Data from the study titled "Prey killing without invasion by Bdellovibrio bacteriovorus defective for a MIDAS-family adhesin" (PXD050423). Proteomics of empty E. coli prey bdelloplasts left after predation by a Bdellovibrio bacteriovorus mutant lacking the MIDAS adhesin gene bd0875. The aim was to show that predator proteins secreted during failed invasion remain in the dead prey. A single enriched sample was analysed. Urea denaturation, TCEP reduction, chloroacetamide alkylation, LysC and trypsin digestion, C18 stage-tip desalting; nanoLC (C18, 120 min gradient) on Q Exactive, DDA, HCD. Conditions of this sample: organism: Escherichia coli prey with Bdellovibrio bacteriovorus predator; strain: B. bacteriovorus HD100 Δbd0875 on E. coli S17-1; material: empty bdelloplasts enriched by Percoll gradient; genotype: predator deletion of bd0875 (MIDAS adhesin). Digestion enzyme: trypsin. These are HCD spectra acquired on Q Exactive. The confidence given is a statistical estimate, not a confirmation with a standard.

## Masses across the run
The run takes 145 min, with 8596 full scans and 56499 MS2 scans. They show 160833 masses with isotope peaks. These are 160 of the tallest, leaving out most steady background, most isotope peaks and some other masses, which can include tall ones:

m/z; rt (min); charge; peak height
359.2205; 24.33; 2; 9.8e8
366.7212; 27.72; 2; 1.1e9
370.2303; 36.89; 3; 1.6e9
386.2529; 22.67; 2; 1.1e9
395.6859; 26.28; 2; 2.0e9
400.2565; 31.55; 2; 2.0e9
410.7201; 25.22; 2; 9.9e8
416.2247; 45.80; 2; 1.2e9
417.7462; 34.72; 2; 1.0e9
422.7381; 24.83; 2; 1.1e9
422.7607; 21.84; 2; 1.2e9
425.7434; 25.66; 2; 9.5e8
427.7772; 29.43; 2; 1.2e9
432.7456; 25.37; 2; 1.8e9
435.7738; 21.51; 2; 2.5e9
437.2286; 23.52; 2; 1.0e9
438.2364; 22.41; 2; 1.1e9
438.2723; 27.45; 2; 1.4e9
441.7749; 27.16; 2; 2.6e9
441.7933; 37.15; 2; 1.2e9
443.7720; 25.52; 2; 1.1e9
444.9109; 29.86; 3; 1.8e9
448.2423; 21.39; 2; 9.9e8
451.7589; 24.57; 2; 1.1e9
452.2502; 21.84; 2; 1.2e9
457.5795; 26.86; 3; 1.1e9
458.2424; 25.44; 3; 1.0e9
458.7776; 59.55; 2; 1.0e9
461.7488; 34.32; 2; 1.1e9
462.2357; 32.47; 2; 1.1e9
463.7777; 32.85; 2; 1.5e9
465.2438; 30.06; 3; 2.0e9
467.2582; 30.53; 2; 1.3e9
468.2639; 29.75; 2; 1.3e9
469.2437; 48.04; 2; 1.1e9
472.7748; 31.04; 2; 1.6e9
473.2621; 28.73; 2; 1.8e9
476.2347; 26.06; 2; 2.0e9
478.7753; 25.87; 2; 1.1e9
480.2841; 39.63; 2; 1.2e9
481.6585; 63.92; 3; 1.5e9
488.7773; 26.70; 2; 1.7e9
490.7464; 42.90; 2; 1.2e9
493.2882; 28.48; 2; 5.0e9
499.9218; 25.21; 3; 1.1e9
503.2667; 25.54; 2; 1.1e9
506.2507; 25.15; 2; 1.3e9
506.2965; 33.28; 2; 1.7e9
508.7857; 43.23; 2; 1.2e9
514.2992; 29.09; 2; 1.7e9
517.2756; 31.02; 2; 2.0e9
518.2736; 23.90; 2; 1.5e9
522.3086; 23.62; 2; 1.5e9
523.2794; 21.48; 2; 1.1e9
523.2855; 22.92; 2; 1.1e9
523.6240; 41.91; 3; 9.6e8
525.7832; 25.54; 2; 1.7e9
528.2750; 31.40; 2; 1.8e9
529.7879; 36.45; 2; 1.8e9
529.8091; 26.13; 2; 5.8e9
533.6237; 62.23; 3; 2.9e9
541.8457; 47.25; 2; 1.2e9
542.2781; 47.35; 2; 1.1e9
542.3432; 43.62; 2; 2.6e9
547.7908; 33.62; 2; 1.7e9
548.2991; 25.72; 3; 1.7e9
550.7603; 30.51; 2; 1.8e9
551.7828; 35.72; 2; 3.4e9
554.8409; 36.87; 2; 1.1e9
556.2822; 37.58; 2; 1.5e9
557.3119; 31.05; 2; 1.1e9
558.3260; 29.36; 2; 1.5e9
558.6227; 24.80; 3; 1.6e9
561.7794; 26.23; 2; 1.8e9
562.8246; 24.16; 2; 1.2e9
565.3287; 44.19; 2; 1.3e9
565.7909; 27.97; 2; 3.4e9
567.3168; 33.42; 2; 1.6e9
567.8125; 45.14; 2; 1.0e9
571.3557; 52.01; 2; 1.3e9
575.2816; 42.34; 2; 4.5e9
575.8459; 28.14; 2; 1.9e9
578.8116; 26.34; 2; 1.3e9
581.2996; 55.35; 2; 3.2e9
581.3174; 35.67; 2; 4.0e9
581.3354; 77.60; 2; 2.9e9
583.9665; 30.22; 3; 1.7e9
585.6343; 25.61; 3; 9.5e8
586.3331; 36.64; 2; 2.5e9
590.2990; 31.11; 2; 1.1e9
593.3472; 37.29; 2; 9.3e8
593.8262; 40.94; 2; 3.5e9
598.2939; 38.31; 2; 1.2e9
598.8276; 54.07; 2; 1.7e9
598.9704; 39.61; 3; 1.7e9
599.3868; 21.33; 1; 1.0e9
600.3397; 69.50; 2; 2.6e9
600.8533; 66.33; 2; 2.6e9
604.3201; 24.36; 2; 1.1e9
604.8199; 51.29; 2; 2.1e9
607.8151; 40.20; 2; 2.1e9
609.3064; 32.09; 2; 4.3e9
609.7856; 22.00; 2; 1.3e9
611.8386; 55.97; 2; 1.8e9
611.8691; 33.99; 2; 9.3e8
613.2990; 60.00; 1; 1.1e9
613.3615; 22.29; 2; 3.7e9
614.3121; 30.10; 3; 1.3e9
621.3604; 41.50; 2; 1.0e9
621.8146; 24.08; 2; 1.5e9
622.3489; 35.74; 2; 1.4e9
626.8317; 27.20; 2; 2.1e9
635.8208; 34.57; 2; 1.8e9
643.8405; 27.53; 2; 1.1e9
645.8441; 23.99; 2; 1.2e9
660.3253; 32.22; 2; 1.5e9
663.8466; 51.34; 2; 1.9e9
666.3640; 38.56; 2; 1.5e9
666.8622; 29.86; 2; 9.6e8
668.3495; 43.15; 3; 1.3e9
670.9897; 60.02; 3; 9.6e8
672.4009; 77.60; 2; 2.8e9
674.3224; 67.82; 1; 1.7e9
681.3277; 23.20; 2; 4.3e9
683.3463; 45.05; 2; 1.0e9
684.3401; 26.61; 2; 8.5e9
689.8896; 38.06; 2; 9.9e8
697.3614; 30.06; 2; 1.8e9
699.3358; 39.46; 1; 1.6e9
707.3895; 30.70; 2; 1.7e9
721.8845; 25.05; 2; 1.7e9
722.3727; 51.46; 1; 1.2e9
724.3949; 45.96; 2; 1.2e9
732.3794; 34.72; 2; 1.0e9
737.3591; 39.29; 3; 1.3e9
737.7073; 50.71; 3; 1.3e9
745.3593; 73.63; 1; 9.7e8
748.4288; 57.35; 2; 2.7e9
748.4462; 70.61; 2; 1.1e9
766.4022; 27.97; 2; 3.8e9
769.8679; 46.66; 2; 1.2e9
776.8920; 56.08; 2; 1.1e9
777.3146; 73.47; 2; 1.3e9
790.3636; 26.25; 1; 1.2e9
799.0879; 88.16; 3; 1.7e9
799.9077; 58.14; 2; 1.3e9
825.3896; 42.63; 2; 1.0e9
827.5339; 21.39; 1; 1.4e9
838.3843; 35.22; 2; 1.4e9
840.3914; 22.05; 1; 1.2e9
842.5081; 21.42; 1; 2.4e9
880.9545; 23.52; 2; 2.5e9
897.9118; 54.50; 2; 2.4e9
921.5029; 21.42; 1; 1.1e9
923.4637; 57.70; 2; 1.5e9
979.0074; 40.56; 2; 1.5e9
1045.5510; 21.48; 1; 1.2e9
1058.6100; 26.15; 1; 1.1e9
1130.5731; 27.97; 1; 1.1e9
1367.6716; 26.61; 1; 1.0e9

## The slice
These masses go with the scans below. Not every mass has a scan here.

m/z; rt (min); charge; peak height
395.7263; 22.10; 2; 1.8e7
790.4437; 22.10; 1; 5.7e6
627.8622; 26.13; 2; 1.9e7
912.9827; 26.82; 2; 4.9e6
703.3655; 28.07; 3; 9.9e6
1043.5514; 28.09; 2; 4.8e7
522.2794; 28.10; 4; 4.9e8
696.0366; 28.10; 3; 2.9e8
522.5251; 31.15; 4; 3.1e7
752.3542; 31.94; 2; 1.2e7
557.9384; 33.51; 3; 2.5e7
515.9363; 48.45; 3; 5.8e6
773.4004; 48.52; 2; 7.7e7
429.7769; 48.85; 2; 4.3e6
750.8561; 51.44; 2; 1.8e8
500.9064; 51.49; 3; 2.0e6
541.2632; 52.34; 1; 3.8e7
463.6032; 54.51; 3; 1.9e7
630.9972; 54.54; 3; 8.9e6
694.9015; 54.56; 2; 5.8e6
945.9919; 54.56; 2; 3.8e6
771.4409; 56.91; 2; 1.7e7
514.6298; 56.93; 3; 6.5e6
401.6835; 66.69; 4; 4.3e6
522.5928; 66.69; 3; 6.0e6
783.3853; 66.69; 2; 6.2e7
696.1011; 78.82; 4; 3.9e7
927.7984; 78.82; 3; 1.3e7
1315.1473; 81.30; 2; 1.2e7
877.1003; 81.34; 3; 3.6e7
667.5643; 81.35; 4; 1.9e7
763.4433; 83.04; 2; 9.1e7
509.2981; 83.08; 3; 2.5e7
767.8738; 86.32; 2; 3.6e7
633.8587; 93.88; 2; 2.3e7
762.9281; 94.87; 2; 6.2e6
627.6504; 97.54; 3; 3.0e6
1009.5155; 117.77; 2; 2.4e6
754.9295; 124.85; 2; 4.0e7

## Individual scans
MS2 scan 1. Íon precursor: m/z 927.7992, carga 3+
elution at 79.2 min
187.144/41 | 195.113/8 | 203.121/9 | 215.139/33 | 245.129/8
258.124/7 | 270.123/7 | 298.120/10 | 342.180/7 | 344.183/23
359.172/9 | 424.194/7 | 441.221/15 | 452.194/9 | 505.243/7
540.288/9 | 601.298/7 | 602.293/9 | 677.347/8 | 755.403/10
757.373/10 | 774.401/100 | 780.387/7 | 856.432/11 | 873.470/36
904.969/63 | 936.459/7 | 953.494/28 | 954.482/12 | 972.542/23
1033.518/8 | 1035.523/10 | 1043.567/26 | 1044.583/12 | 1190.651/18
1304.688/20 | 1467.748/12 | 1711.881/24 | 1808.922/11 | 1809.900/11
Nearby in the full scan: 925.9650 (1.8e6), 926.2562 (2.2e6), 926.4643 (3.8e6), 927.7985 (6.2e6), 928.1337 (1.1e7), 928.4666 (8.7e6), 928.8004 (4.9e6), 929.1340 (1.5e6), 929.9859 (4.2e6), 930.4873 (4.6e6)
Best hit: TLEWATSSPPPFYNFAVVPHVHER - 0.99
Ion assignments: 774.401 = y6, 904.969 = y15^2, 187.144 = a2, 873.470 = y7, 215.139 = b2, 953.494 = y16^2, 1043.567 = y9, 1711.881 = y14, 344.183 = b3, 972.542 = y8, 1304.688 = y11, 1190.651 = y10, 441.221 = y3, 1467.748 = y12, 856.432 = y14^2, 1808.922 = y15, 757.373 = y6-NH3, 540.288 = y4, 359.172 = internal-WAT, 195.113 = internal-PP, 245.129 = internal-PF, 677.347 = y5, 258.124 = internal-WA, 424.194 = y3-NH3, 342.180 = internal-PPF, 505.243 = internal-PPFY, 601.298 = b5

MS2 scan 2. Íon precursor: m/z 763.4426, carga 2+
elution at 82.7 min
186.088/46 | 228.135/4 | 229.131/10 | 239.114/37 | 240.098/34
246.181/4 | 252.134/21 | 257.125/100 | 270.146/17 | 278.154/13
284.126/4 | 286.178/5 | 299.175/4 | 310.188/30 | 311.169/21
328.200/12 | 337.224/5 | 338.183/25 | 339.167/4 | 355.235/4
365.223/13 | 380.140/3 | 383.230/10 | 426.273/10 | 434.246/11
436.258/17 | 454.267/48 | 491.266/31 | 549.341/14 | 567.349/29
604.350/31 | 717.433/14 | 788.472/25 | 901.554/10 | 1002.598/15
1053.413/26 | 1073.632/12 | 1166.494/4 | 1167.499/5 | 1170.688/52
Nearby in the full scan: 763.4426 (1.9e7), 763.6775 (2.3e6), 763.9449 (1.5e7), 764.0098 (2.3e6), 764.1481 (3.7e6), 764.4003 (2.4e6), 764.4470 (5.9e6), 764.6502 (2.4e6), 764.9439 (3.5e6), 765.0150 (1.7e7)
Best hit: QGAVPATIAIIGGVMK - 0.99
Ion assignments: 257.125 = b3, 1170.688 = y12, 454.267 = internal-PATIA, 186.088 = b2, 239.114 = b3-H2O, 240.098 = b3-NH3, 491.266 = y5, 604.350 = y6, 567.349 = internal-PATIAI, 788.472 = y8, 338.183 = b4-H2O, 252.134 = internal-PAT-H2O, 270.146 = internal-PAT, 1002.598 = y10, 717.433 = y7, 278.154 = y2, 1073.632 = y11, 434.246 = y4, 383.230 = internal-PATI, 229.131 = a3, 901.554 = y9, 286.178 = internal-ATI, 228.135 = internal-GAV, 355.235 = internal-AIIG, 339.167 = b4-NH3

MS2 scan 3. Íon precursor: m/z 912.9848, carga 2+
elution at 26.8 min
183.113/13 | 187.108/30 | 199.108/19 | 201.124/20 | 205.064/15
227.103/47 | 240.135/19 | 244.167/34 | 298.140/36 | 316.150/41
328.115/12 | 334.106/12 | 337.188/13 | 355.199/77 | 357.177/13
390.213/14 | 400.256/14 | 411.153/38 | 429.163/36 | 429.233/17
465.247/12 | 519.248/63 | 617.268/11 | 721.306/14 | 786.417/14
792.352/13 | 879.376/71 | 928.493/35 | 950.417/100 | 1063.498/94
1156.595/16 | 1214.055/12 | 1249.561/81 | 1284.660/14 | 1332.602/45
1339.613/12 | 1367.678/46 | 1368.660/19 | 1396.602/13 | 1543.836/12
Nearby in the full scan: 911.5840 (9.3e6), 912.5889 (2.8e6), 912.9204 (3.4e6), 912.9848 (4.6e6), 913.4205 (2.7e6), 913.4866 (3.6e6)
Best hit: unknown
A peptide near this m/z would explain some peaks: VTDIM(+15.99)GEIASASDEQSR, 2+, precursor 912.92. Ions: 201.124 = b2, 316.150 = b3, 390.213 = y3, 429.233 = b4, 519.248 = y4, 721.306 = y6, 792.352 = y7, 879.376 = y8, 950.417 = y9, 1063.498 = y10, 1249.561 = y12, 1396.602 = y13

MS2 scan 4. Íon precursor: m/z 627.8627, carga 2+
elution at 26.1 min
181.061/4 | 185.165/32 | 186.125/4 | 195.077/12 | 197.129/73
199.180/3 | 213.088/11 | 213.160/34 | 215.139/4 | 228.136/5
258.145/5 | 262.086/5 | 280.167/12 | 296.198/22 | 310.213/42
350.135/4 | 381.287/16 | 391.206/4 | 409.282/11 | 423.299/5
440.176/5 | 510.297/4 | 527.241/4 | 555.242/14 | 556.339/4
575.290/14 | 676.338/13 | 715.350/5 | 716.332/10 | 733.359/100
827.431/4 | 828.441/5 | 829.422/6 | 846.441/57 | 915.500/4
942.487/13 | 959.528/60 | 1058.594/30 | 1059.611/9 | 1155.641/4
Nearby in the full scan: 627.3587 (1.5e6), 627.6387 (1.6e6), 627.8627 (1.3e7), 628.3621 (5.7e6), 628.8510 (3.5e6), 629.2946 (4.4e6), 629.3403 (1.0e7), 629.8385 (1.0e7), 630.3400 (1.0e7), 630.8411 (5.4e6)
Best hit: VPVLIGTGGTNAR - 0.99
Ion assignments: 733.359 = y8, 197.129 = b2, 959.528 = y10, 846.441 = y9, 310.213 = internal-PVL, 213.160 = internal-VL, 185.165 = internal-VL-CO, 1058.594 = y11, 296.198 = b3, 381.287 = a4, 575.290 = y6, 676.338 = y7, 409.282 = b4, 716.332 = y8-NH3, 829.422 = y9-NH3, 423.299 = internal-PVLI, 715.350 = y8-H2O, 828.441 = y9-H2O, 1155.641 = y12

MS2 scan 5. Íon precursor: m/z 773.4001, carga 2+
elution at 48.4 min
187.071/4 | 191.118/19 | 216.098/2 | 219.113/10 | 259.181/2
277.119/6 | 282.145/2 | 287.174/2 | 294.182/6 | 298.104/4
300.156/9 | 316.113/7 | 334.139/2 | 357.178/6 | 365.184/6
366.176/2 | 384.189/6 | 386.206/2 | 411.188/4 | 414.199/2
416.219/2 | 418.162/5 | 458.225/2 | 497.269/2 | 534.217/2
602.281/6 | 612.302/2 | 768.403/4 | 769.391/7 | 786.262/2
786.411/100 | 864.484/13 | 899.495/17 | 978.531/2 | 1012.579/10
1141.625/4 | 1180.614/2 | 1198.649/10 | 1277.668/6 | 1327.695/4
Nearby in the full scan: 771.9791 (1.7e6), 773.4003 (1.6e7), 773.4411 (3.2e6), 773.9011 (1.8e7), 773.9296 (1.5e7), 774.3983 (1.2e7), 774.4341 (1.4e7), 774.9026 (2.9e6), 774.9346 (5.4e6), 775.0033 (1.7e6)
Best hit: AFEGELIPASQIDR - 0.90
Ion assignments: 786.411 = y7, 191.118 = a2, 899.495 = y8, 219.113 = b2, 1198.649 = y11, 1012.579 = y9, 300.156 = internal-GEL, 316.113 = internal-EGE, 769.391 = y7-NH3, 384.189 = internal-PASQ, 357.178 = internal-QID, 277.119 = internal-FE, 298.104 = internal-EGE-H2O, 1327.695 = y12, 1141.625 = y10, 768.403 = y7-H2O, 187.071 = internal-EG, 216.098 = internal-SQ, 534.217 = b5, 282.145 = internal-GEL-H2O, 612.302 = internal-PASQID, 334.139 = internal-FEG, 497.269 = internal-PASQI, 386.206 = y3-NH3

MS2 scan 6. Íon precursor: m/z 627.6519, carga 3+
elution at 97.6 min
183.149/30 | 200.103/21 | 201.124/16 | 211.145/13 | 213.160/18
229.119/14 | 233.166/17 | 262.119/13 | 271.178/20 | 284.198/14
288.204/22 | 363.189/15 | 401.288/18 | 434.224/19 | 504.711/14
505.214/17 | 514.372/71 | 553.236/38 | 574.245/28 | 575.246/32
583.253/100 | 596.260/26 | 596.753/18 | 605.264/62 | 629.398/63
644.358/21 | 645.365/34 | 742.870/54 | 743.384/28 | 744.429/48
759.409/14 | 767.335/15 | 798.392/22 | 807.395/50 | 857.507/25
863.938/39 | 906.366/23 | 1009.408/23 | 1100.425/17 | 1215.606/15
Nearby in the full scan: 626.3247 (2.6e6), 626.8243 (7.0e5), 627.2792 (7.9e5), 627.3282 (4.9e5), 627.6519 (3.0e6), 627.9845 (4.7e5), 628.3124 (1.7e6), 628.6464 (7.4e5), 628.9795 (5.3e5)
Best hit: GPIEFSNQELDDLIIR + a sodium ion in place of a proton (+21.982 Da) (site open) - 0.90
Ion assignments: 514.372 = y4, 629.398 = y5, 742.870 = y12^2, 807.395 = y13^2, 744.429 = y6, 863.938 = y14^2, 857.507 = y7, 798.392 = y13-H2O^2, 288.204 = y2, 271.178 = y2-NH3, 401.288 = y3

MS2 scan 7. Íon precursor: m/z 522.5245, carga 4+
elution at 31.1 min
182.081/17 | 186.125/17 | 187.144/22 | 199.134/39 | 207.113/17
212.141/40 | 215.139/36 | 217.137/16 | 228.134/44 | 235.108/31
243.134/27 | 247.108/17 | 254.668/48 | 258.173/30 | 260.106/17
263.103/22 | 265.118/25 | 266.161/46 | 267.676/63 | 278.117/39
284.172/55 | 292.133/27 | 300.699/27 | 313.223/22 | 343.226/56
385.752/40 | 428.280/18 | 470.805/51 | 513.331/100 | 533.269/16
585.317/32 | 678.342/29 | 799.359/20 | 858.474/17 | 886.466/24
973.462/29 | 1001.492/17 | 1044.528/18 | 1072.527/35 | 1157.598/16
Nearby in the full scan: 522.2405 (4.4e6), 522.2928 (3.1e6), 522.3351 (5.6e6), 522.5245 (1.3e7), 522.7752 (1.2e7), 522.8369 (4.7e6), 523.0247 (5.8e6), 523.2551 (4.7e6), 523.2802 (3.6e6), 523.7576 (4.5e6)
Best hit: AAIEYAIAN(+0.98)DRDSVTLVHK - 0.55
Ion assignments: 284.172 = y2, 266.161 = y2-H2O, 585.317 = y10^2, 678.342 = y12^2

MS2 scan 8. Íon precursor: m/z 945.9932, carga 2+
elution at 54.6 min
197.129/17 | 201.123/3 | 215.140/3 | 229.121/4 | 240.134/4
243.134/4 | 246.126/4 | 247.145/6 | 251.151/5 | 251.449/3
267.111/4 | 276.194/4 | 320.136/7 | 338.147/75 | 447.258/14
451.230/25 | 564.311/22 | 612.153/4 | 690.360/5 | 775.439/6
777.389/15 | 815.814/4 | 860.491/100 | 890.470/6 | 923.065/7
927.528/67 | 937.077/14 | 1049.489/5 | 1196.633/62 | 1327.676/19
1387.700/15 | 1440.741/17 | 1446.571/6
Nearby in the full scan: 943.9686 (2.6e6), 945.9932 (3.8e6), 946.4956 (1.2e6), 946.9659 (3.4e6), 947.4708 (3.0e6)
Best hit: AEHILMPGDIPVIQSDR - 0.90
Ion assignments: 338.147 = b3, 927.528 = y8, 1196.633 = y11, 451.230 = b4, 564.311 = b5, 1327.676 = y12, 197.129 = internal-PV, 1440.741 = y13, 320.136 = b3-H2O, 251.151 = internal-HI, 267.111 = internal-EH, 229.121 = internal-DI, 201.123 = internal-DI-CO

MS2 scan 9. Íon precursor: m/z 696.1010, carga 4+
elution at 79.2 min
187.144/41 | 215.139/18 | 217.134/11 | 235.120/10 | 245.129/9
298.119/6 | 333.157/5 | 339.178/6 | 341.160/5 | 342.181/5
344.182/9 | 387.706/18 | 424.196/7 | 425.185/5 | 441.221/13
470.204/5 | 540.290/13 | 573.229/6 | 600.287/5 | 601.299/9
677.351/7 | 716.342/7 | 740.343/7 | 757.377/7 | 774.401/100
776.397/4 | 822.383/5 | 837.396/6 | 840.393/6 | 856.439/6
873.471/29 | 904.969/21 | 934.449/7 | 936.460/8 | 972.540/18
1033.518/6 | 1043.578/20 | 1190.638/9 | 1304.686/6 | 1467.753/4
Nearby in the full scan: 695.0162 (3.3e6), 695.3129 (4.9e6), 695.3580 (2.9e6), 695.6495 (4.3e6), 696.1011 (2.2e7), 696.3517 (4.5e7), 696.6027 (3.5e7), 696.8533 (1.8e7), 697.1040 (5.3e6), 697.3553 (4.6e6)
Same neutral mass as scan 1, at another charge and at about the same time. Recurring here: scan 1's y7, y8, y9, y10, y11, y12, y14^2 and y15^2.
Best hit: TLEWATSSPPPFYNFAVVPHVHER - 0.99
Ion assignments: 774.401 = y6, 187.144 = a2, 873.471 = y7, 904.969 = y15^2, 1043.578 = y9, 387.706 = y6^2, 215.139 = b2, 972.540 = y8, 540.290 = y4, 441.221 = y3, 217.134 = internal-PF-CO, 235.120 = internal-PH, 245.129 = internal-PF, 344.182 = b3, 601.299 = b5, 1190.638 = y10, 757.377 = y6-NH3, 677.351 = y5, 716.342 = internal-PPPFYN, 424.196 = y3-NH3, 740.343 = internal-PFYNFA, 1304.686 = y11, 339.178 = y5^2, 856.439 = y14^2, 600.287 = internal-PHVHE, 333.157 = internal-NFA, 342.181 = internal-PPF, 425.185 = internal-FYN, 1467.753 = y12

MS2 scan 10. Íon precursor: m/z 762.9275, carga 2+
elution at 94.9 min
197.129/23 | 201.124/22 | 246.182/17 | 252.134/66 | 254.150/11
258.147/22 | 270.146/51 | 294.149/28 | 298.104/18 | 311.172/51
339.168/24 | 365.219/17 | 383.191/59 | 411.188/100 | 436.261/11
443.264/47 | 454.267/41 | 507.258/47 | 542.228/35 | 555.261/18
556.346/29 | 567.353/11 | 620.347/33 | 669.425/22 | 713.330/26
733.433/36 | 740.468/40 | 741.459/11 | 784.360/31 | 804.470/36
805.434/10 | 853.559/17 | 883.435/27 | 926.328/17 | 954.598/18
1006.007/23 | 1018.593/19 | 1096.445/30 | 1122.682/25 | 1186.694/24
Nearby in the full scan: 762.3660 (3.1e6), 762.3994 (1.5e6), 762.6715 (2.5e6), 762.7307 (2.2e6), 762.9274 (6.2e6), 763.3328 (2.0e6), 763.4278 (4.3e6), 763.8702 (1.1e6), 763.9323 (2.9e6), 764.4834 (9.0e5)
Best hit: (-17.03)-QGAVPATIAIIGGVM(+15.99)K - 0.90
Ion assignments: 252.134 = internal-PAT-H2O, 311.172 = a4, 270.146 = internal-PAT, 507.258 = b6, 443.264 = y5-CH4SO, 454.267 = internal-PATIA, 740.468 = y8-CH4SO, 804.470 = y8, 733.433 = y7, 620.347 = y6, 556.346 = y6-CH4SO, 294.149 = y2, 339.168 = b4, 1186.694 = y12, 1018.593 = b11, 954.598 = y10-CH4SO, 853.559 = y9-CH4SO, 567.353 = internal-PATIAI

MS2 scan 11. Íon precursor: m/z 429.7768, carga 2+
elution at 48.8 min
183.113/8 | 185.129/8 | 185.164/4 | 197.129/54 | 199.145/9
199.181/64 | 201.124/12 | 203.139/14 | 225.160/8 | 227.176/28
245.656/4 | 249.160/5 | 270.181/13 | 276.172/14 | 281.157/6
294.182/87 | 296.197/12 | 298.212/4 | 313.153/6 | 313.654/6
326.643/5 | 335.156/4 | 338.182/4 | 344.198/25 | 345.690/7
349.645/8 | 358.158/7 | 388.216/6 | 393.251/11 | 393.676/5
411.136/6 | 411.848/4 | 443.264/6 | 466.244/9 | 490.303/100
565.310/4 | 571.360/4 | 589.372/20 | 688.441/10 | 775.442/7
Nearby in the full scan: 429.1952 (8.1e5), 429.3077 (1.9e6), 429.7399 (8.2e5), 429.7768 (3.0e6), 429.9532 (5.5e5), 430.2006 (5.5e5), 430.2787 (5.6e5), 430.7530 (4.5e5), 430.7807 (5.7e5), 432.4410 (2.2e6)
Best hit: GLVVPVFK - 0.99
Ion assignments: 490.303 = y4, 294.182 = y2, 344.198 = internal-PVF, 589.372 = y5, 276.172 = y2-H2O, 270.181 = b3, 296.197 = internal-VVP, 393.251 = y3, 688.441 = y6, 443.264 = internal-VPVF, 245.656 = y4^2

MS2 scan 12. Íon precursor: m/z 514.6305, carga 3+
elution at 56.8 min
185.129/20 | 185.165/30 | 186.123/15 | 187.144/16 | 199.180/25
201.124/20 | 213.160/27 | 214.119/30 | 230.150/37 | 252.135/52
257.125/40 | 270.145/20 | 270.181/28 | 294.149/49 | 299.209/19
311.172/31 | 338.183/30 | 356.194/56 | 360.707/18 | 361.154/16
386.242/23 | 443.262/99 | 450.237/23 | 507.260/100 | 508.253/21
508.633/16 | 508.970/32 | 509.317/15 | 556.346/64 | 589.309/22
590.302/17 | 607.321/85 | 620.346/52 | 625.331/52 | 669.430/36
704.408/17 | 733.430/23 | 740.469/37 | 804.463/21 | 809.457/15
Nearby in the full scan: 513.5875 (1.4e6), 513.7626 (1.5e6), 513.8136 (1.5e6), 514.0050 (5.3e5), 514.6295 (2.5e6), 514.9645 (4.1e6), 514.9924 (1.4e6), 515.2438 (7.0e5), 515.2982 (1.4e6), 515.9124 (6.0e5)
Compared with scan 2, the neutral mass is about 16.00 Da heavier. Recurring here: that scan's b3. Shifted by that mass: scan 2's y2 to 294.149, y4 to 450.237, y5 to 507.260, y6 to 620.346, y7 to 733.430.
Best hit: QGAVPATIAIIGGVM(+15.99)K - 0.99
Ion assignments: 507.260 = y5, 443.262 = y5-CH4SO, 607.321 = b7-H2O, 556.346 = y6-CH4SO, 356.194 = b4, 252.135 = internal-PAT-H2O, 625.331 = b7, 620.346 = y6, 294.149 = y2, 257.125 = b3, 230.150 = y2-CH4SO, 740.469 = y8-CH4SO, 669.430 = y7-CH4SO, 338.183 = b4-H2O, 214.119 = internal-GGV, 450.237 = y4, 386.242 = y4-CH4SO, 733.430 = y7, 804.463 = y8, 185.129 = internal-IA, 270.145 = internal-PAT, 361.154 = internal-GGVM(+15.99), 809.457 = b9

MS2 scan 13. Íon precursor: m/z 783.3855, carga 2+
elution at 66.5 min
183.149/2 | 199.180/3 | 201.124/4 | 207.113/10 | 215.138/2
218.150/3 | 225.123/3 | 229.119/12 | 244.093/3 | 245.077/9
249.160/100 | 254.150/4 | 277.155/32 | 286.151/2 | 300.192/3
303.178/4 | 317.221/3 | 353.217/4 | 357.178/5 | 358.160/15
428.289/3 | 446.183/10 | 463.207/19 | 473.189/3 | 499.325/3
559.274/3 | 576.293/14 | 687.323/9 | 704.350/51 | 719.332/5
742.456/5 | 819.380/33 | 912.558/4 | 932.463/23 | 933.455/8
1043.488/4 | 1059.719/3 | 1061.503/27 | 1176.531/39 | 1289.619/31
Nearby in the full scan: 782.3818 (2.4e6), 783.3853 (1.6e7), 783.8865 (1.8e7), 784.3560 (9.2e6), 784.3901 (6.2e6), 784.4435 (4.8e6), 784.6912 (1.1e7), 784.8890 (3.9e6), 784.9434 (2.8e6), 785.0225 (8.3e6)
Best hit: YIIDELDQIC(+57.02)QR - 0.99
Ion assignments: 249.160 = a2, 704.350 = y5, 1176.531 = y9, 819.380 = y6, 277.155 = b2, 1289.619 = y10, 1061.503 = y8, 932.463 = y7, 463.207 = y3, 358.160 = internal-IDE, 576.293 = y4, 229.119 = internal-ID, 446.183 = y3-NH3, 687.323 = y5-NH3, 245.077 = internal-DE, 357.178 = internal-LDQ, 303.178 = y2, 1043.488 = y8-H2O, 201.124 = internal-ID-CO, 244.093 = internal-DQ, 473.189 = internal-DELD, 286.151 = y2-NH3

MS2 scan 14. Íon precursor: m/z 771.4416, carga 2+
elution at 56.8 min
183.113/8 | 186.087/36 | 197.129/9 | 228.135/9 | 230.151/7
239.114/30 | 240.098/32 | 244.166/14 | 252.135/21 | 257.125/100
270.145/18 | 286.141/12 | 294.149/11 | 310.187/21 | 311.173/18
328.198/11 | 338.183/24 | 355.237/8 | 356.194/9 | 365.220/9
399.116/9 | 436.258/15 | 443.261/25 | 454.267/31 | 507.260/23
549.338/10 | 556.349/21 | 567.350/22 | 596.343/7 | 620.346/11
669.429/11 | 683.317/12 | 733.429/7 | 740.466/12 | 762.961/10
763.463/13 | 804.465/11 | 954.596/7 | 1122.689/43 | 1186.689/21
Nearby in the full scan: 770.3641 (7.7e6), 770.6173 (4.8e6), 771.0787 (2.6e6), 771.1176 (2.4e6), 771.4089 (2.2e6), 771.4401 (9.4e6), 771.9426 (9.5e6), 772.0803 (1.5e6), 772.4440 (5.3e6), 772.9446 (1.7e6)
Same neutral mass as scan 12, at another charge and at about the same time. Shared peaks include that scan's b3, b4, y2, y5, y6, y7 and y8.
Best hit: QGAVPATIAIIGGVM(+15.99)K - 0.99
Ion assignments: 257.125 = b3, 1122.689 = y12-CH4SO, 186.087 = b2, 240.098 = b3-NH3, 454.267 = internal-PATIA, 239.114 = b3-H2O, 443.261 = y5-CH4SO, 338.183 = b4-H2O, 507.260 = y5, 567.350 = internal-PATIAI, 556.349 = y6-CH4SO, 252.135 = internal-PAT-H2O, 1186.689 = y12, 270.145 = internal-PAT, 740.466 = y8-CH4SO, 294.149 = y2, 669.429 = y7-CH4SO, 620.346 = y6, 328.198 = a4, 804.465 = y8, 356.194 = b4, 228.135 = internal-GAV, 197.129 = internal-VP, 355.237 = internal-AIIG, 954.596 = y10-CH4SO, 733.429 = y7, 230.151 = y2-CH4SO

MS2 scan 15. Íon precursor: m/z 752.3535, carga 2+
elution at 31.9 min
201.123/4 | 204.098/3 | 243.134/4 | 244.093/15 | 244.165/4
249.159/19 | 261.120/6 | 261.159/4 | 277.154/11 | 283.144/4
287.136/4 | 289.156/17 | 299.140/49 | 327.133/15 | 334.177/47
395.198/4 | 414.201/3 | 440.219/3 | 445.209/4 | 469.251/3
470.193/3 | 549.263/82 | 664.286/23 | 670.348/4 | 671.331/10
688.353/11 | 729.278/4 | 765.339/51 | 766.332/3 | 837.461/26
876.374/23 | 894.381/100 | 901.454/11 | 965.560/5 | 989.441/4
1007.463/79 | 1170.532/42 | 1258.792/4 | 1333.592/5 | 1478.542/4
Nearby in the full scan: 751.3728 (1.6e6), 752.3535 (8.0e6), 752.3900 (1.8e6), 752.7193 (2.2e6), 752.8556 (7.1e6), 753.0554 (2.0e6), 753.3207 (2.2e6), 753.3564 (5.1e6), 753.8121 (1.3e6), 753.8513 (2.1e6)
Best hit: GLYYIETDSTGER - 0.99
Ion assignments: 894.381 = y8, 549.263 = y5, 1007.463 = y9, 765.339 = y7, 299.140 = internal-YY-CO, 334.177 = b3, 1170.532 = y10, 664.286 = y6, 876.374 = y8-H2O, 249.159 = internal-LY-CO, 327.133 = internal-YY, 277.154 = internal-LY, 1333.592 = y11, 243.134 = internal-IE, 445.209 = y4-NH3, 287.136 = y2-NH3, 440.219 = internal-LYY

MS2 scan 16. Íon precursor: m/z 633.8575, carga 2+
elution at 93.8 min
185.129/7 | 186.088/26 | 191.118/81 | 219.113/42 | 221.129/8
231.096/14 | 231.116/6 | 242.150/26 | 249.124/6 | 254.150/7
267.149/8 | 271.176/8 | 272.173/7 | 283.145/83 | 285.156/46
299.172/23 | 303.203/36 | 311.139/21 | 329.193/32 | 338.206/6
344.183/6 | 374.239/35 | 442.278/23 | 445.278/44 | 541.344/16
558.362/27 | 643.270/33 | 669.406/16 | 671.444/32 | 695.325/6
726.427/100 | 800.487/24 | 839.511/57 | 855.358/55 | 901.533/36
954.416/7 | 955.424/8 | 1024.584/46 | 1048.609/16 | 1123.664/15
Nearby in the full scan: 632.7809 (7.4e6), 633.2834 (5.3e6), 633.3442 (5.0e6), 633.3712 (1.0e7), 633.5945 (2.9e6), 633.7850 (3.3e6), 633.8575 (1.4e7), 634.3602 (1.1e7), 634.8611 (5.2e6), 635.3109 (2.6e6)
Best hit: AFFTELLAAGVK - 0.99
Ion assignments: 191.118 = a2, 445.278 = y5, 219.113 = b2, 901.533 = y9, 303.203 = y3, 374.239 = y4, 671.444 = y7, 558.362 = y6, 800.487 = y8, 299.172 = internal-AAGV, 1048.609 = y10, 541.344 = y6-NH3, 344.183 = internal-TEL

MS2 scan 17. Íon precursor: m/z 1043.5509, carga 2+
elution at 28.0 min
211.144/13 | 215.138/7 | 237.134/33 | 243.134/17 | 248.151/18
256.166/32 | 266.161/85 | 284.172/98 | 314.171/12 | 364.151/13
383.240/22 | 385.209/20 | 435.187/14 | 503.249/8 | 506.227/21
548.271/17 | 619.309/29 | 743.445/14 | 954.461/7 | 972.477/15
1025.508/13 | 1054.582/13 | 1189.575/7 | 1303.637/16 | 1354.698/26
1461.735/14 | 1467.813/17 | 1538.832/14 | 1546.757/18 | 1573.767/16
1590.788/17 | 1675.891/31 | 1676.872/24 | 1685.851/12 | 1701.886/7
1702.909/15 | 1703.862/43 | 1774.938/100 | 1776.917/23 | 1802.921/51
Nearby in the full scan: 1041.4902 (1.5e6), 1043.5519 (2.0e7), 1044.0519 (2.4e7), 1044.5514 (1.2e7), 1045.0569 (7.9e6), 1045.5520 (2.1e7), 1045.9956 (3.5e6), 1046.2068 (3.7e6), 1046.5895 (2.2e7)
Best hit: AAIEYAIANDRDSVTLVHK - 0.99
Ion assignments: 1774.938 = a17, 284.172 = y2, 266.161 = y2-H2O, 1802.921 = b17, 1703.862 = b16, 237.134 = internal-VH, 256.166 = b3, 619.309 = b6, 1354.698 = y12, 383.240 = y3, 385.209 = b4, 548.271 = b5, 1467.813 = y13, 243.134 = internal-IE, 1590.788 = b15, 1573.767 = b15-NH3, 1303.637 = b12, 1538.832 = y14, 364.151 = internal-EYA, 1685.851 = b16-H2O, 314.171 = internal-AIE, 1701.886 = y15, 215.138 = internal-TL

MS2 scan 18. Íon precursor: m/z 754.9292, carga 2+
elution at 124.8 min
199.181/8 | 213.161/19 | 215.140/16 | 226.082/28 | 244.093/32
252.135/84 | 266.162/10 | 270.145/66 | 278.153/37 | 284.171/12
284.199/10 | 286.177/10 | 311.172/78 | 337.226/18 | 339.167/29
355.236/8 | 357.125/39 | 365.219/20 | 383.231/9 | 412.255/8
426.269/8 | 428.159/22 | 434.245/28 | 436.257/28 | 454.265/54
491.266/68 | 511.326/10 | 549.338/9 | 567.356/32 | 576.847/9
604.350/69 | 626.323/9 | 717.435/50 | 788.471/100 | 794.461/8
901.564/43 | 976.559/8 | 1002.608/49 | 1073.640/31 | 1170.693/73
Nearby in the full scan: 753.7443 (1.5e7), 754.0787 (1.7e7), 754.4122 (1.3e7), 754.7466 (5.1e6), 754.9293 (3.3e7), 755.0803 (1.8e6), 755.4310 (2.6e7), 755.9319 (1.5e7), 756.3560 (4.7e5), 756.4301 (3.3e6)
Against scan 10, the neutral mass is about 16.00 Da lighter. Recurring here: scan 10's b4. Shifted by that mass: that scan's y2 to 278.153, y6 to 604.350, y7 to 717.435, y8 to 788.471, y12 to 1170.693.
Best hit: (-17.03)-QGAVPATIAIIGGVMK - 0.99
Ion assignments: 788.471 = y8, 252.135 = internal-PAT-H2O, 311.172 = a4, 1170.693 = y12, 604.350 = y6, 491.266 = y5, 270.145 = internal-PAT, 454.265 = internal-PATIA, 717.435 = y7, 1002.608 = y10, 901.564 = y9, 278.153 = y2, 1073.640 = y11, 339.167 = b4, 434.245 = y4, 215.140 = internal-TI, 284.199 = internal-IIG, 286.177 = internal-ATI, 383.231 = internal-PATI, 576.847 = y12-H2O^2, 355.236 = internal-AIIG

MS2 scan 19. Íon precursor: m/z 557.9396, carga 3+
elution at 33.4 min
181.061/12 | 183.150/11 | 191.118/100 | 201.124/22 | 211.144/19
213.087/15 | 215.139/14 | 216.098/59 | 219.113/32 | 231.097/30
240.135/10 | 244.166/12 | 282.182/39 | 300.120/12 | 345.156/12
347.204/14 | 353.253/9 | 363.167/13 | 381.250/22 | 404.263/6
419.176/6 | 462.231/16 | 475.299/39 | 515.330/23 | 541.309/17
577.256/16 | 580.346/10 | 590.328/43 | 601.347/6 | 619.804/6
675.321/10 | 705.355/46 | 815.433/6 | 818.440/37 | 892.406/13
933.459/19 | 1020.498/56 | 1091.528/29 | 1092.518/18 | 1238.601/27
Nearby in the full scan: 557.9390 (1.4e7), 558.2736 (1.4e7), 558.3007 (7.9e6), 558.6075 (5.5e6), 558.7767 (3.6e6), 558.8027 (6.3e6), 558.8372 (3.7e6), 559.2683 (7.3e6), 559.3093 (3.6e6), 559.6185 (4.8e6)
Best hit: AFSQFASDLDDATRK - 0.99
Ion assignments: 191.118 = a2, 216.098 = internal-SQ, 1020.498 = y9, 705.355 = y6, 590.328 = y5, 475.299 = y4, 818.440 = y7, 219.113 = b2, 1091.528 = y10, 1238.601 = y11, 933.459 = y8, 363.167 = internal-FSQ, 345.156 = internal-FSQ-H2O, 675.321 = y12-NH3^2, 404.263 = y3, 619.804 = y11^2

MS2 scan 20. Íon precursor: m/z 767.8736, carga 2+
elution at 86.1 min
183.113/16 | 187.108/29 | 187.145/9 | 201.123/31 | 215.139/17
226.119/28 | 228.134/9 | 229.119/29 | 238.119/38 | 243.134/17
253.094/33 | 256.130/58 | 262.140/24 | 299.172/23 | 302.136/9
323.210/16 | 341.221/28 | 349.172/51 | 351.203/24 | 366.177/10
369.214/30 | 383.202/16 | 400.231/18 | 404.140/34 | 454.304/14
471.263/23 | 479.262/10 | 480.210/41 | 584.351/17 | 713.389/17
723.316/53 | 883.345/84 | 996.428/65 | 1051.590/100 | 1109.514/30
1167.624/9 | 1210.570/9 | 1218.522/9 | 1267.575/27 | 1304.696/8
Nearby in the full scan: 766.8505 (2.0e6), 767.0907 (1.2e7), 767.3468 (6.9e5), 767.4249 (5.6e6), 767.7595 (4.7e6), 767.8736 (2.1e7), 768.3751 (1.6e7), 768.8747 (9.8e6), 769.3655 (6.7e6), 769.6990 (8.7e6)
Best hit: GIPGTLLC(+57.02)GWMSDK - 0.50; alternatively GIPGTLIC(+57.02)GWMSDK - 0.50
I/L variants: identical fragment masses.
Ion assignments, assuming the first: 883.345 = y7, 996.428 = y8, 256.130 = internal-PGT, 723.316 = y6, 349.172 = y3, 480.210 = y4, 238.119 = internal-PGT-H2O, 404.140 = internal-C(+57.02)GW, 1109.514 = y9, 369.214 = internal-IPGT, 1267.575 = y11, 262.140 = y2, 1210.570 = y10

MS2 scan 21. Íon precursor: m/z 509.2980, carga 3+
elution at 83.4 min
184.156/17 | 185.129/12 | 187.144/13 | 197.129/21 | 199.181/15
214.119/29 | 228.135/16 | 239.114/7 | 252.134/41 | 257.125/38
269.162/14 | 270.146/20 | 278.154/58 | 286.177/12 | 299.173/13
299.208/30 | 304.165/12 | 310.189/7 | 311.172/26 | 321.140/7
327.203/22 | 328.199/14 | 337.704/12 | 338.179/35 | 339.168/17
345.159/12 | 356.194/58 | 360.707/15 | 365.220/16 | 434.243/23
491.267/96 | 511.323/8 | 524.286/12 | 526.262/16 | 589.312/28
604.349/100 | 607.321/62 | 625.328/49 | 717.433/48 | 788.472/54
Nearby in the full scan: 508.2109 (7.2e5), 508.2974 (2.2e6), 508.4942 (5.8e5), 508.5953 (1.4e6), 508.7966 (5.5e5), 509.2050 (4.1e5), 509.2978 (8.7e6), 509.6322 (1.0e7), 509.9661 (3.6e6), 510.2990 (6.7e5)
Same neutral mass as scan 2, at another charge. The peaks in common include that scan's b3, y2, y4, y5, y6, y7 and y8.
Best hit: QGAVPATIAIIGGVMK - 0.99
Ion assignments: 604.349 = y6, 491.267 = y5, 607.321 = b7-H2O, 356.194 = b4, 278.154 = y2, 788.472 = y8, 625.328 = b7, 717.433 = y7, 252.134 = internal-PAT-H2O, 257.125 = b3, 338.179 = b4-H2O, 214.119 = internal-GGV, 434.243 = y4, 327.203 = internal-IGGV, 197.129 = internal-VP, 270.146 = internal-PAT, 339.168 = b4-NH3, 228.135 = internal-GAV, 328.199 = a4, 185.129 = internal-IA, 524.286 = b6, 345.159 = internal-GGVM, 286.177 = internal-ATI, 239.114 = b3-H2O

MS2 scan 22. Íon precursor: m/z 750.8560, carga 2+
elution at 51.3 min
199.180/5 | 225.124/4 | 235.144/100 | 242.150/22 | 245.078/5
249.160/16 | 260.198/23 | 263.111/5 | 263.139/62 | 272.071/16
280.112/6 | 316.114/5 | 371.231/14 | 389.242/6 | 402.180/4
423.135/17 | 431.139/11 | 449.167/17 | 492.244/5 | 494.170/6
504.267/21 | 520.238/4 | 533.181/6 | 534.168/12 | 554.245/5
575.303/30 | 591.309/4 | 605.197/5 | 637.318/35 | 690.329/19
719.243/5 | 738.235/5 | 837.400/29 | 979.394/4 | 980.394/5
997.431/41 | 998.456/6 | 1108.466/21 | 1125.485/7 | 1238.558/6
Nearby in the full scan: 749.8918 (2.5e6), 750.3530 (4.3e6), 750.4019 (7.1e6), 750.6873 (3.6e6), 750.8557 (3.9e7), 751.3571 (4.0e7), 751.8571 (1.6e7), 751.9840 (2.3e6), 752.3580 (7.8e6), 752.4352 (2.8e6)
Best hit: VYLQC(+57.02)FDADELK - 0.99
Ion assignments: 235.144 = a2, 263.139 = b2, 997.431 = b8, 575.303 = y5, 837.400 = y7, 260.198 = y2, 242.150 = internal-LQ, 1108.466 = y9-NH3, 504.267 = y4, 690.329 = y6, 423.135 = internal-C(+57.02)FD, 449.167 = internal-FDAD, 371.231 = y3-H2O, 431.139 = internal-DADE, 1125.485 = y9, 1238.558 = y10, 389.242 = y3, 494.170 = internal-C(+57.02)FDA, 980.394 = y8-NH3, 554.245 = y9-H2O^2, 316.114 = internal-ADE, 245.078 = internal-DE, 402.180 = internal-LQC(+57.02)

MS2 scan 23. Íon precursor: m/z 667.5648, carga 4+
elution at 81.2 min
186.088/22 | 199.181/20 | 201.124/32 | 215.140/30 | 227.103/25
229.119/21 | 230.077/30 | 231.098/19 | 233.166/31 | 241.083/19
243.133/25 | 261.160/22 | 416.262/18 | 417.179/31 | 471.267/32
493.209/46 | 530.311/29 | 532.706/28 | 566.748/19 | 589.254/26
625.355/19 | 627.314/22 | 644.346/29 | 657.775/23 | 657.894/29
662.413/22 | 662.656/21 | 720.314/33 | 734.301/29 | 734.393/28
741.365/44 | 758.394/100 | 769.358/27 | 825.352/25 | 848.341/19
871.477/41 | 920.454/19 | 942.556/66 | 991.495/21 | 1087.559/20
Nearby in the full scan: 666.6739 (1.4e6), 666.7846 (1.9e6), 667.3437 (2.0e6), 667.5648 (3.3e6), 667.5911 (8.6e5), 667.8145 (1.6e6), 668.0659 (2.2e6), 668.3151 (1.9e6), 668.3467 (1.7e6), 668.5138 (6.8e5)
Best hit: NANDGISVAQTTEGALSEINNNLQR with a potassium ion in place of a proton (+37.956 Da) (unlocalised) - 0.40
Ion assignments: 758.394 = y6, 741.365 = y6-NH3, 871.477 = y7, 530.311 = y4, 644.346 = y5, 186.088 = b2, 1087.559 = y9, 416.262 = y3

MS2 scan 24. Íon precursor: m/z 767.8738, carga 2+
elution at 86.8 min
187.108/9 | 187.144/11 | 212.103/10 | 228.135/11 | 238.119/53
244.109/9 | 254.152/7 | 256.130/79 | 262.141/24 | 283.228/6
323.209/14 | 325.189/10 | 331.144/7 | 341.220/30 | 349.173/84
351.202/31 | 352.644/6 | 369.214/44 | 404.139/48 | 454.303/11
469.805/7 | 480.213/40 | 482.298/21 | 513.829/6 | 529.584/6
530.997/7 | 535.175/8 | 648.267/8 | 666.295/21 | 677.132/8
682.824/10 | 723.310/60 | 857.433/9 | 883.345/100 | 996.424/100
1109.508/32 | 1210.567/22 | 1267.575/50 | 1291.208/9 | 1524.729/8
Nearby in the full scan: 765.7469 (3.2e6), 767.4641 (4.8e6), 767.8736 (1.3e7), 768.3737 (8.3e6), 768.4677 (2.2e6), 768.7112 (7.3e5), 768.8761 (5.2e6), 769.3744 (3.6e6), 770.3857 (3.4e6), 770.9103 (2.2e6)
Best hit: GIPGTLLC(+57.02)GWMSDK - 0.50; alternatively GIPGTLIC(+57.02)GWMSDK - 0.50
I/L variants: identical fragment masses.
Ion assignments, assuming the first: 883.345 = y7, 996.424 = y8, 349.173 = y3, 256.130 = internal-PGT, 723.310 = y6, 238.119 = internal-PGT-H2O, 1267.575 = y11, 404.139 = internal-C(+57.02)GW, 369.214 = internal-IPGT, 480.213 = y4, 1109.508 = y9, 262.141 = y2, 1210.567 = y10, 482.298 = internal-PGTLL, 666.295 = y5, 682.824 = y12^2, 325.189 = b4, 244.109 = internal-GW, 331.144 = internal-LC(+57.02)G

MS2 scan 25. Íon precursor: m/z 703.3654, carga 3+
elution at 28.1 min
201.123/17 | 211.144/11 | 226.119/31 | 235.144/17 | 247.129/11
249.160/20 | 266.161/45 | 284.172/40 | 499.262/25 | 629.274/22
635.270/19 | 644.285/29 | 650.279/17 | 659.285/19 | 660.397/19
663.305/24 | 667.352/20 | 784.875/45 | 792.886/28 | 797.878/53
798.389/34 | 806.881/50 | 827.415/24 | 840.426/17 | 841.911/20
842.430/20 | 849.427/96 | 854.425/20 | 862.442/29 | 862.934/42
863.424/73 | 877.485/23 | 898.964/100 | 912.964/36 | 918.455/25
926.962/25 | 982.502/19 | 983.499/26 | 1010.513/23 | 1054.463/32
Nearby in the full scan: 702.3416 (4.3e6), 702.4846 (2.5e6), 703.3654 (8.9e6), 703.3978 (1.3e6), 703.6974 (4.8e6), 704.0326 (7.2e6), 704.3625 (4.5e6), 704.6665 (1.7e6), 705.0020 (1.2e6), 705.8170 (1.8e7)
Best hit: AAIEYAIANDRDSVTLVHK and a sodium ion in place of a proton (+21.982 Da), position not fixed by the fragments - 0.40
Ion assignments: 863.424 = b16^2, 797.878 = b15-H2O^2, 806.881 = b15^2, 266.161 = y2-H2O, 284.172 = y2, 912.964 = b17^2, 1054.463 = b10, 862.442 = y15^2, 983.499 = y17^2, 918.455 = y16-NH3^2, 926.962 = y16^2, 663.305 = b12^2, 1010.513 = y18-NH3^2, 854.425 = b16-H2O^2

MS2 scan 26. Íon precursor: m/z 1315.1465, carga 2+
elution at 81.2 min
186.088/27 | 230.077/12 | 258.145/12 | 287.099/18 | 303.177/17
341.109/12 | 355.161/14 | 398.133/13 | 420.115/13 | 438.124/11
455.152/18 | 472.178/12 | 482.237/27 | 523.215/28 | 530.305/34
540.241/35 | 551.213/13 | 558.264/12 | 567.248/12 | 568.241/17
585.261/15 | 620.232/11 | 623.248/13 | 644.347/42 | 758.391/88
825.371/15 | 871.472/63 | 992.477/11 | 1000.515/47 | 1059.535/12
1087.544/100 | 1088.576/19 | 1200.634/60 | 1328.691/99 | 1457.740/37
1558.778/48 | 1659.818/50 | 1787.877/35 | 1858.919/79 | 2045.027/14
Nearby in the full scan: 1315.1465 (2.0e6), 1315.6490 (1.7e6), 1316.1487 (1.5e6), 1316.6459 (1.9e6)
Best hit: NANDGISVAQTTEGALSEINNNLQR - 0.99
Ion assignments: 1087.544 = y9, 1328.691 = y12, 758.391 = y6, 1858.919 = y17, 871.472 = y7, 1200.634 = y10, 1659.818 = y15, 1558.778 = y14, 1000.515 = y8, 644.347 = y5, 1457.740 = y13, 1787.877 = y16, 530.305 = y4, 186.088 = b2, 455.152 = b5-NH3, 287.099 = internal-NDG, 303.177 = y2, 568.241 = b6-NH3, 825.371 = b9-NH3, 585.261 = b6, 2045.027 = y19, 398.133 = b4-NH3, 258.145 = internal-GIS, 230.077 = internal-ND, 567.248 = b6-H2O, 472.178 = b5

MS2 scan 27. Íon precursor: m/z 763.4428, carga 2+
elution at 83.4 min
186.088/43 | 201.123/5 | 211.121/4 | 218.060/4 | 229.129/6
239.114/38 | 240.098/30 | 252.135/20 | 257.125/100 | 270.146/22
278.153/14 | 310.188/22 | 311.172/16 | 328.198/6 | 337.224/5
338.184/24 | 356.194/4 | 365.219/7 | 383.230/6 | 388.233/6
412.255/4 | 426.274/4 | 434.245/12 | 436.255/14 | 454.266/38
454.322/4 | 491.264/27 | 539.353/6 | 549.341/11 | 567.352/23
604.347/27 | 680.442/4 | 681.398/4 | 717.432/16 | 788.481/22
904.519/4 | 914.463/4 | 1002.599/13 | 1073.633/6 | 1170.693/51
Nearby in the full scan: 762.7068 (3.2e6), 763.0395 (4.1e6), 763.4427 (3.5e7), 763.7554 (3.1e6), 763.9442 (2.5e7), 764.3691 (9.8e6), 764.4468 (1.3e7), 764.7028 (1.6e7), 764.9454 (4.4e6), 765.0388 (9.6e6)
Same precursor as scan 2. Recurring here: scan 2's y4, y5, y6, y7, y8, y10, y11 and y12.
Best hit: QGAVPATIAIIGGVMK - 0.99
Ion assignments: 257.125 = b3, 1170.693 = y12, 186.088 = b2, 454.266 = internal-PATIA, 239.114 = b3-H2O, 240.098 = b3-NH3, 604.347 = y6, 491.264 = y5, 338.184 = b4-H2O, 567.352 = internal-PATIAI, 270.146 = internal-PAT, 788.481 = y8, 252.135 = internal-PAT-H2O, 717.432 = y7, 278.153 = y2, 1002.599 = y10, 434.245 = y4, 383.230 = internal-PATI, 328.198 = a4, 229.129 = a3, 1073.633 = y11, 356.194 = b4, 904.519 = b10-H2O

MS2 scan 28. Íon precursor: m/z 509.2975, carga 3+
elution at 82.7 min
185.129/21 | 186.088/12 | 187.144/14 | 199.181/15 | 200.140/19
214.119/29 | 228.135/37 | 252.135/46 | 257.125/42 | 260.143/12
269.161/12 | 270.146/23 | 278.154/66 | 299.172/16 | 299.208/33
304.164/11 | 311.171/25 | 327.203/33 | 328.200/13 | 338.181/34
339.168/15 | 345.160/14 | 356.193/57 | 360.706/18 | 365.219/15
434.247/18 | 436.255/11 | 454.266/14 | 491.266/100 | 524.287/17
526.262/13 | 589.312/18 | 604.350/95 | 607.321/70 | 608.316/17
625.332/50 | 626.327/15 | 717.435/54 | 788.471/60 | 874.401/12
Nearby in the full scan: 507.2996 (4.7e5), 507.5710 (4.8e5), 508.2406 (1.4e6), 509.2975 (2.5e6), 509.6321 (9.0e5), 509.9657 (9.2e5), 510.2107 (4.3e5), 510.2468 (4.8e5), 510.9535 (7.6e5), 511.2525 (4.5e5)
Same neutral mass as scan 2, at another charge and at about the same time. Recurring here: that scan's b2, b3, y2, y4, y5, y6, y7 and y8.
Best hit: QGAVPATIAIIGGVMK - 0.99
Ion assignments: 491.266 = y5, 604.350 = y6, 607.321 = b7-H2O, 278.154 = y2, 788.471 = y8, 356.193 = b4, 717.435 = y7, 625.332 = b7, 252.135 = internal-PAT-H2O, 257.125 = b3, 228.135 = internal-GAV, 338.181 = b4-H2O, 327.203 = internal-IGGV, 214.119 = internal-GGV, 270.146 = internal-PAT, 185.129 = internal-IA, 434.247 = y4, 524.287 = b6, 339.168 = b4-NH3, 454.266 = internal-PATIA, 345.160 = internal-GGVM, 328.200 = a4, 186.088 = b2, 260.143 = y2-H2O

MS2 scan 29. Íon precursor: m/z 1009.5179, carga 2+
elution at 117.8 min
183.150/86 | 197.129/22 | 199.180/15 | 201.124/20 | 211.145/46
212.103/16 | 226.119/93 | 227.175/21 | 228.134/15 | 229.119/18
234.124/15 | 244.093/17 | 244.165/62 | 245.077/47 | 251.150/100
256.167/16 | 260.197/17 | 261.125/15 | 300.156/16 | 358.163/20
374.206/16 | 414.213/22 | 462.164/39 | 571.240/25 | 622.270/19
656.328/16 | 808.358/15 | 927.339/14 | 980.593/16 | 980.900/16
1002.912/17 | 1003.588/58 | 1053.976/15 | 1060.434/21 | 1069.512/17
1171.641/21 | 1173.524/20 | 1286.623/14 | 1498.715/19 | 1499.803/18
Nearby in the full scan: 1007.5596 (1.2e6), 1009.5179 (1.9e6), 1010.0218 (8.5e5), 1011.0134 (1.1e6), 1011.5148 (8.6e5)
Best hit: IHYEGMDDVILLDFLPK - 0.90
Ion assignments: 251.150 = b2, 244.165 = y2, 414.213 = b3, 1060.434 = b9, 1173.524 = b10

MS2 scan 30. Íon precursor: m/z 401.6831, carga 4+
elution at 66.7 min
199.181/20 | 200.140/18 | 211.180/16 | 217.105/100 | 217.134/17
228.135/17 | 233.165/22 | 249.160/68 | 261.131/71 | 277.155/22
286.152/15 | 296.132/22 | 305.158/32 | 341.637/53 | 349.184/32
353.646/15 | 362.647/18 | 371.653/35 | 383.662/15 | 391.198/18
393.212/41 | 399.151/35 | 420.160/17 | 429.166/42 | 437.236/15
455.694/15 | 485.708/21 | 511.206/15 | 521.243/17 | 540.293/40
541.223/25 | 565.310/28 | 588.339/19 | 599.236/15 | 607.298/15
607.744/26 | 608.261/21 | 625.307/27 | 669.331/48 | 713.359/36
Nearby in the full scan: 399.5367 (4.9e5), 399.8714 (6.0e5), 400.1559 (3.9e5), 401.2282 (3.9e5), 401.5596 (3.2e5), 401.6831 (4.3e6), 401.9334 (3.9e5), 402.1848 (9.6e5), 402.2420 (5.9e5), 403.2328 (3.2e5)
Best hit: YIIDELDQIC(+57.02)QR with a calcium ion in place of two protons (+37.947 Da) (unlocalised) - 0.40
Ion assignments: 249.160 = a2, 429.166 = y6^2, 607.744 = y9^2, 541.223 = y8-H2O^2, 277.155 = b2, 485.708 = y7^2, 420.160 = y6-H2O^2, 599.236 = y9-NH3^2, 286.152 = y2-NH3

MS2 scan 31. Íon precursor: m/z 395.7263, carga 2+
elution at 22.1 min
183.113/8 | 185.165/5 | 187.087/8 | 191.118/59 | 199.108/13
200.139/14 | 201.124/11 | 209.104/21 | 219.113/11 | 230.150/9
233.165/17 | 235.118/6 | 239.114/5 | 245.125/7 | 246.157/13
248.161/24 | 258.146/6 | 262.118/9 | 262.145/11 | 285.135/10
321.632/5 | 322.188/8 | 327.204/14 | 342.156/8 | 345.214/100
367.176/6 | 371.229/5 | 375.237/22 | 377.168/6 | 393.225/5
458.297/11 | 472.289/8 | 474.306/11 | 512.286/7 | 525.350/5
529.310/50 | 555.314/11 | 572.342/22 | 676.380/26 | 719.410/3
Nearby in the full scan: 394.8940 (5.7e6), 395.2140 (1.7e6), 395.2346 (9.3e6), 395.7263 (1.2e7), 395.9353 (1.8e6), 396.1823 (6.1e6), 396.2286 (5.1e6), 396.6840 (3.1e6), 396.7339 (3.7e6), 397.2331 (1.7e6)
Best hit: AFNLPTK - 0.99
Ion assignments: 345.214 = y3, 191.118 = a2, 248.161 = y2, 572.342 = y5, 327.204 = y3-H2O, 199.108 = internal-PT, 219.113 = b2, 458.297 = y4, 555.314 = y5-NH3, 230.150 = y2-H2O, 262.118 = internal-FN, 719.410 = y6
Looks chimeric with: IFGPVTR, 2+, precursor 395.23. Ions: 375.237 = y3, 472.289 = y4, 529.310 = y5, 676.380 = y6

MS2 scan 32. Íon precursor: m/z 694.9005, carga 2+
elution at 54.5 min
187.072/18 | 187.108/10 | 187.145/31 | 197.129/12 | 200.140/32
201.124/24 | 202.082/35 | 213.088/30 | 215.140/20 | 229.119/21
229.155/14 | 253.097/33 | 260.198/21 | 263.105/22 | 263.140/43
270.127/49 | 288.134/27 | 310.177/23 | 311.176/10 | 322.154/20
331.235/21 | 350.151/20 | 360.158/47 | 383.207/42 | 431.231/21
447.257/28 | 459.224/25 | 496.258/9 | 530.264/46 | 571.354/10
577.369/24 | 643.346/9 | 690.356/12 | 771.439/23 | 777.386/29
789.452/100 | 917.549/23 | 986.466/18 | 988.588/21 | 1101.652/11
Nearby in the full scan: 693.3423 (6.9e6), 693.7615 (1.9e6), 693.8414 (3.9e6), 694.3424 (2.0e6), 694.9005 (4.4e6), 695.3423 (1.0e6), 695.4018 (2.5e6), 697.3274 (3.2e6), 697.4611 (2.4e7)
Best hit: WTLAKPDFVALK - 0.99
Ion assignments: 789.452 = y7, 270.127 = b2-H2O, 360.158 = internal-PDF, 530.264 = internal-PDFVA, 383.207 = b3-H2O, 288.134 = b2, 459.224 = internal-PDFV, 577.369 = y5, 771.439 = y7-H2O, 917.549 = y8, 331.235 = y3, 260.198 = y2, 988.588 = y9, 643.346 = internal-PDFVAL

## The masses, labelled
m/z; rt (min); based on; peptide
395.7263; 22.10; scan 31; AFNLPTK
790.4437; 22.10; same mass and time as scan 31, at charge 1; AFNLPTK
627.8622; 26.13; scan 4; VPVLIGTGGTNAR
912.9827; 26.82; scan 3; unlabelled
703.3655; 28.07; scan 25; AAIEYAIANDRDSVTLVHK with a sodium ion in place of a proton (+21.982 Da) (unlocalised) (only a guess)
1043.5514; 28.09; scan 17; AAIEYAIANDRDSVTLVHK
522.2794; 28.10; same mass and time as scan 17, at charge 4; AAIEYAIANDRDSVTLVHK
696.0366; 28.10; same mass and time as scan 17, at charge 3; AAIEYAIANDRDSVTLVHK
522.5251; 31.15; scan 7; AAIEYAIAN(+0.98)DRDSVTLVHK (uncertain)
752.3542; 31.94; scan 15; GLYYIETDSTGER
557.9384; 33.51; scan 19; AFSQFASDLDDATRK
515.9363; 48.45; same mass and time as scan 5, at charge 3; AFEGELIPASQIDR
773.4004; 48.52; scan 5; AFEGELIPASQIDR
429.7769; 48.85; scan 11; GLVVPVFK
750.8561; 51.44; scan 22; VYLQC(+57.02)FDADELK
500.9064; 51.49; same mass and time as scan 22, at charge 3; VYLQC(+57.02)FDADELK
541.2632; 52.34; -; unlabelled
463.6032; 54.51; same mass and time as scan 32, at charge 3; WTLAKPDFVALK
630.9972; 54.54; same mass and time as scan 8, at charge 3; AEHILMPGDIPVIQSDR
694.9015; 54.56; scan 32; WTLAKPDFVALK
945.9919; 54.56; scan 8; AEHILMPGDIPVIQSDR
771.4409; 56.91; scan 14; QGAVPATIAIIGGVM(+15.99)K
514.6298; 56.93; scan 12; QGAVPATIAIIGGVM(+15.99)K
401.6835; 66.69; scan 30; YIIDELDQIC(+57.02)QR, carrying a calcium ion in place of two protons (+37.947 Da) at an undetermined site (only a guess)
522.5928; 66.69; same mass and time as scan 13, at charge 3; YIIDELDQIC(+57.02)QR
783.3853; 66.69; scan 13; YIIDELDQIC(+57.02)QR
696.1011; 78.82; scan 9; TLEWATSSPPPFYNFAVVPHVHER
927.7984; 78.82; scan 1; TLEWATSSPPPFYNFAVVPHVHER
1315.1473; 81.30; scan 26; NANDGISVAQTTEGALSEINNNLQR
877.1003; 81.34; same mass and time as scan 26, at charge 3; NANDGISVAQTTEGALSEINNNLQR
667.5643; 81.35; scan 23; NANDGISVAQTTEGALSEINNNLQR + a potassium ion in place of a proton (+37.956 Da) (site open) (only a guess)
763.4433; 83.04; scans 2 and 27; QGAVPATIAIIGGVMK
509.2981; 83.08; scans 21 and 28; QGAVPATIAIIGGVMK
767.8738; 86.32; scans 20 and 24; GIPGTLLC(+57.02)GWMSDK (I or L uncertain)
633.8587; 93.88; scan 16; AFFTELLAAGVK
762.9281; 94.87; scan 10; (-17.03)-QGAVPATIAIIGGVM(+15.99)K
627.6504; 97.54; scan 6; GPIEFSNQELDDLIIR and a sodium ion in place of a proton (+21.982 Da), position not fixed by the fragments
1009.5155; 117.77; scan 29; IHYEGMDDVILLDFLPK
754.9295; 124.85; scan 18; (-17.03)-QGAVPATIAIIGGVMK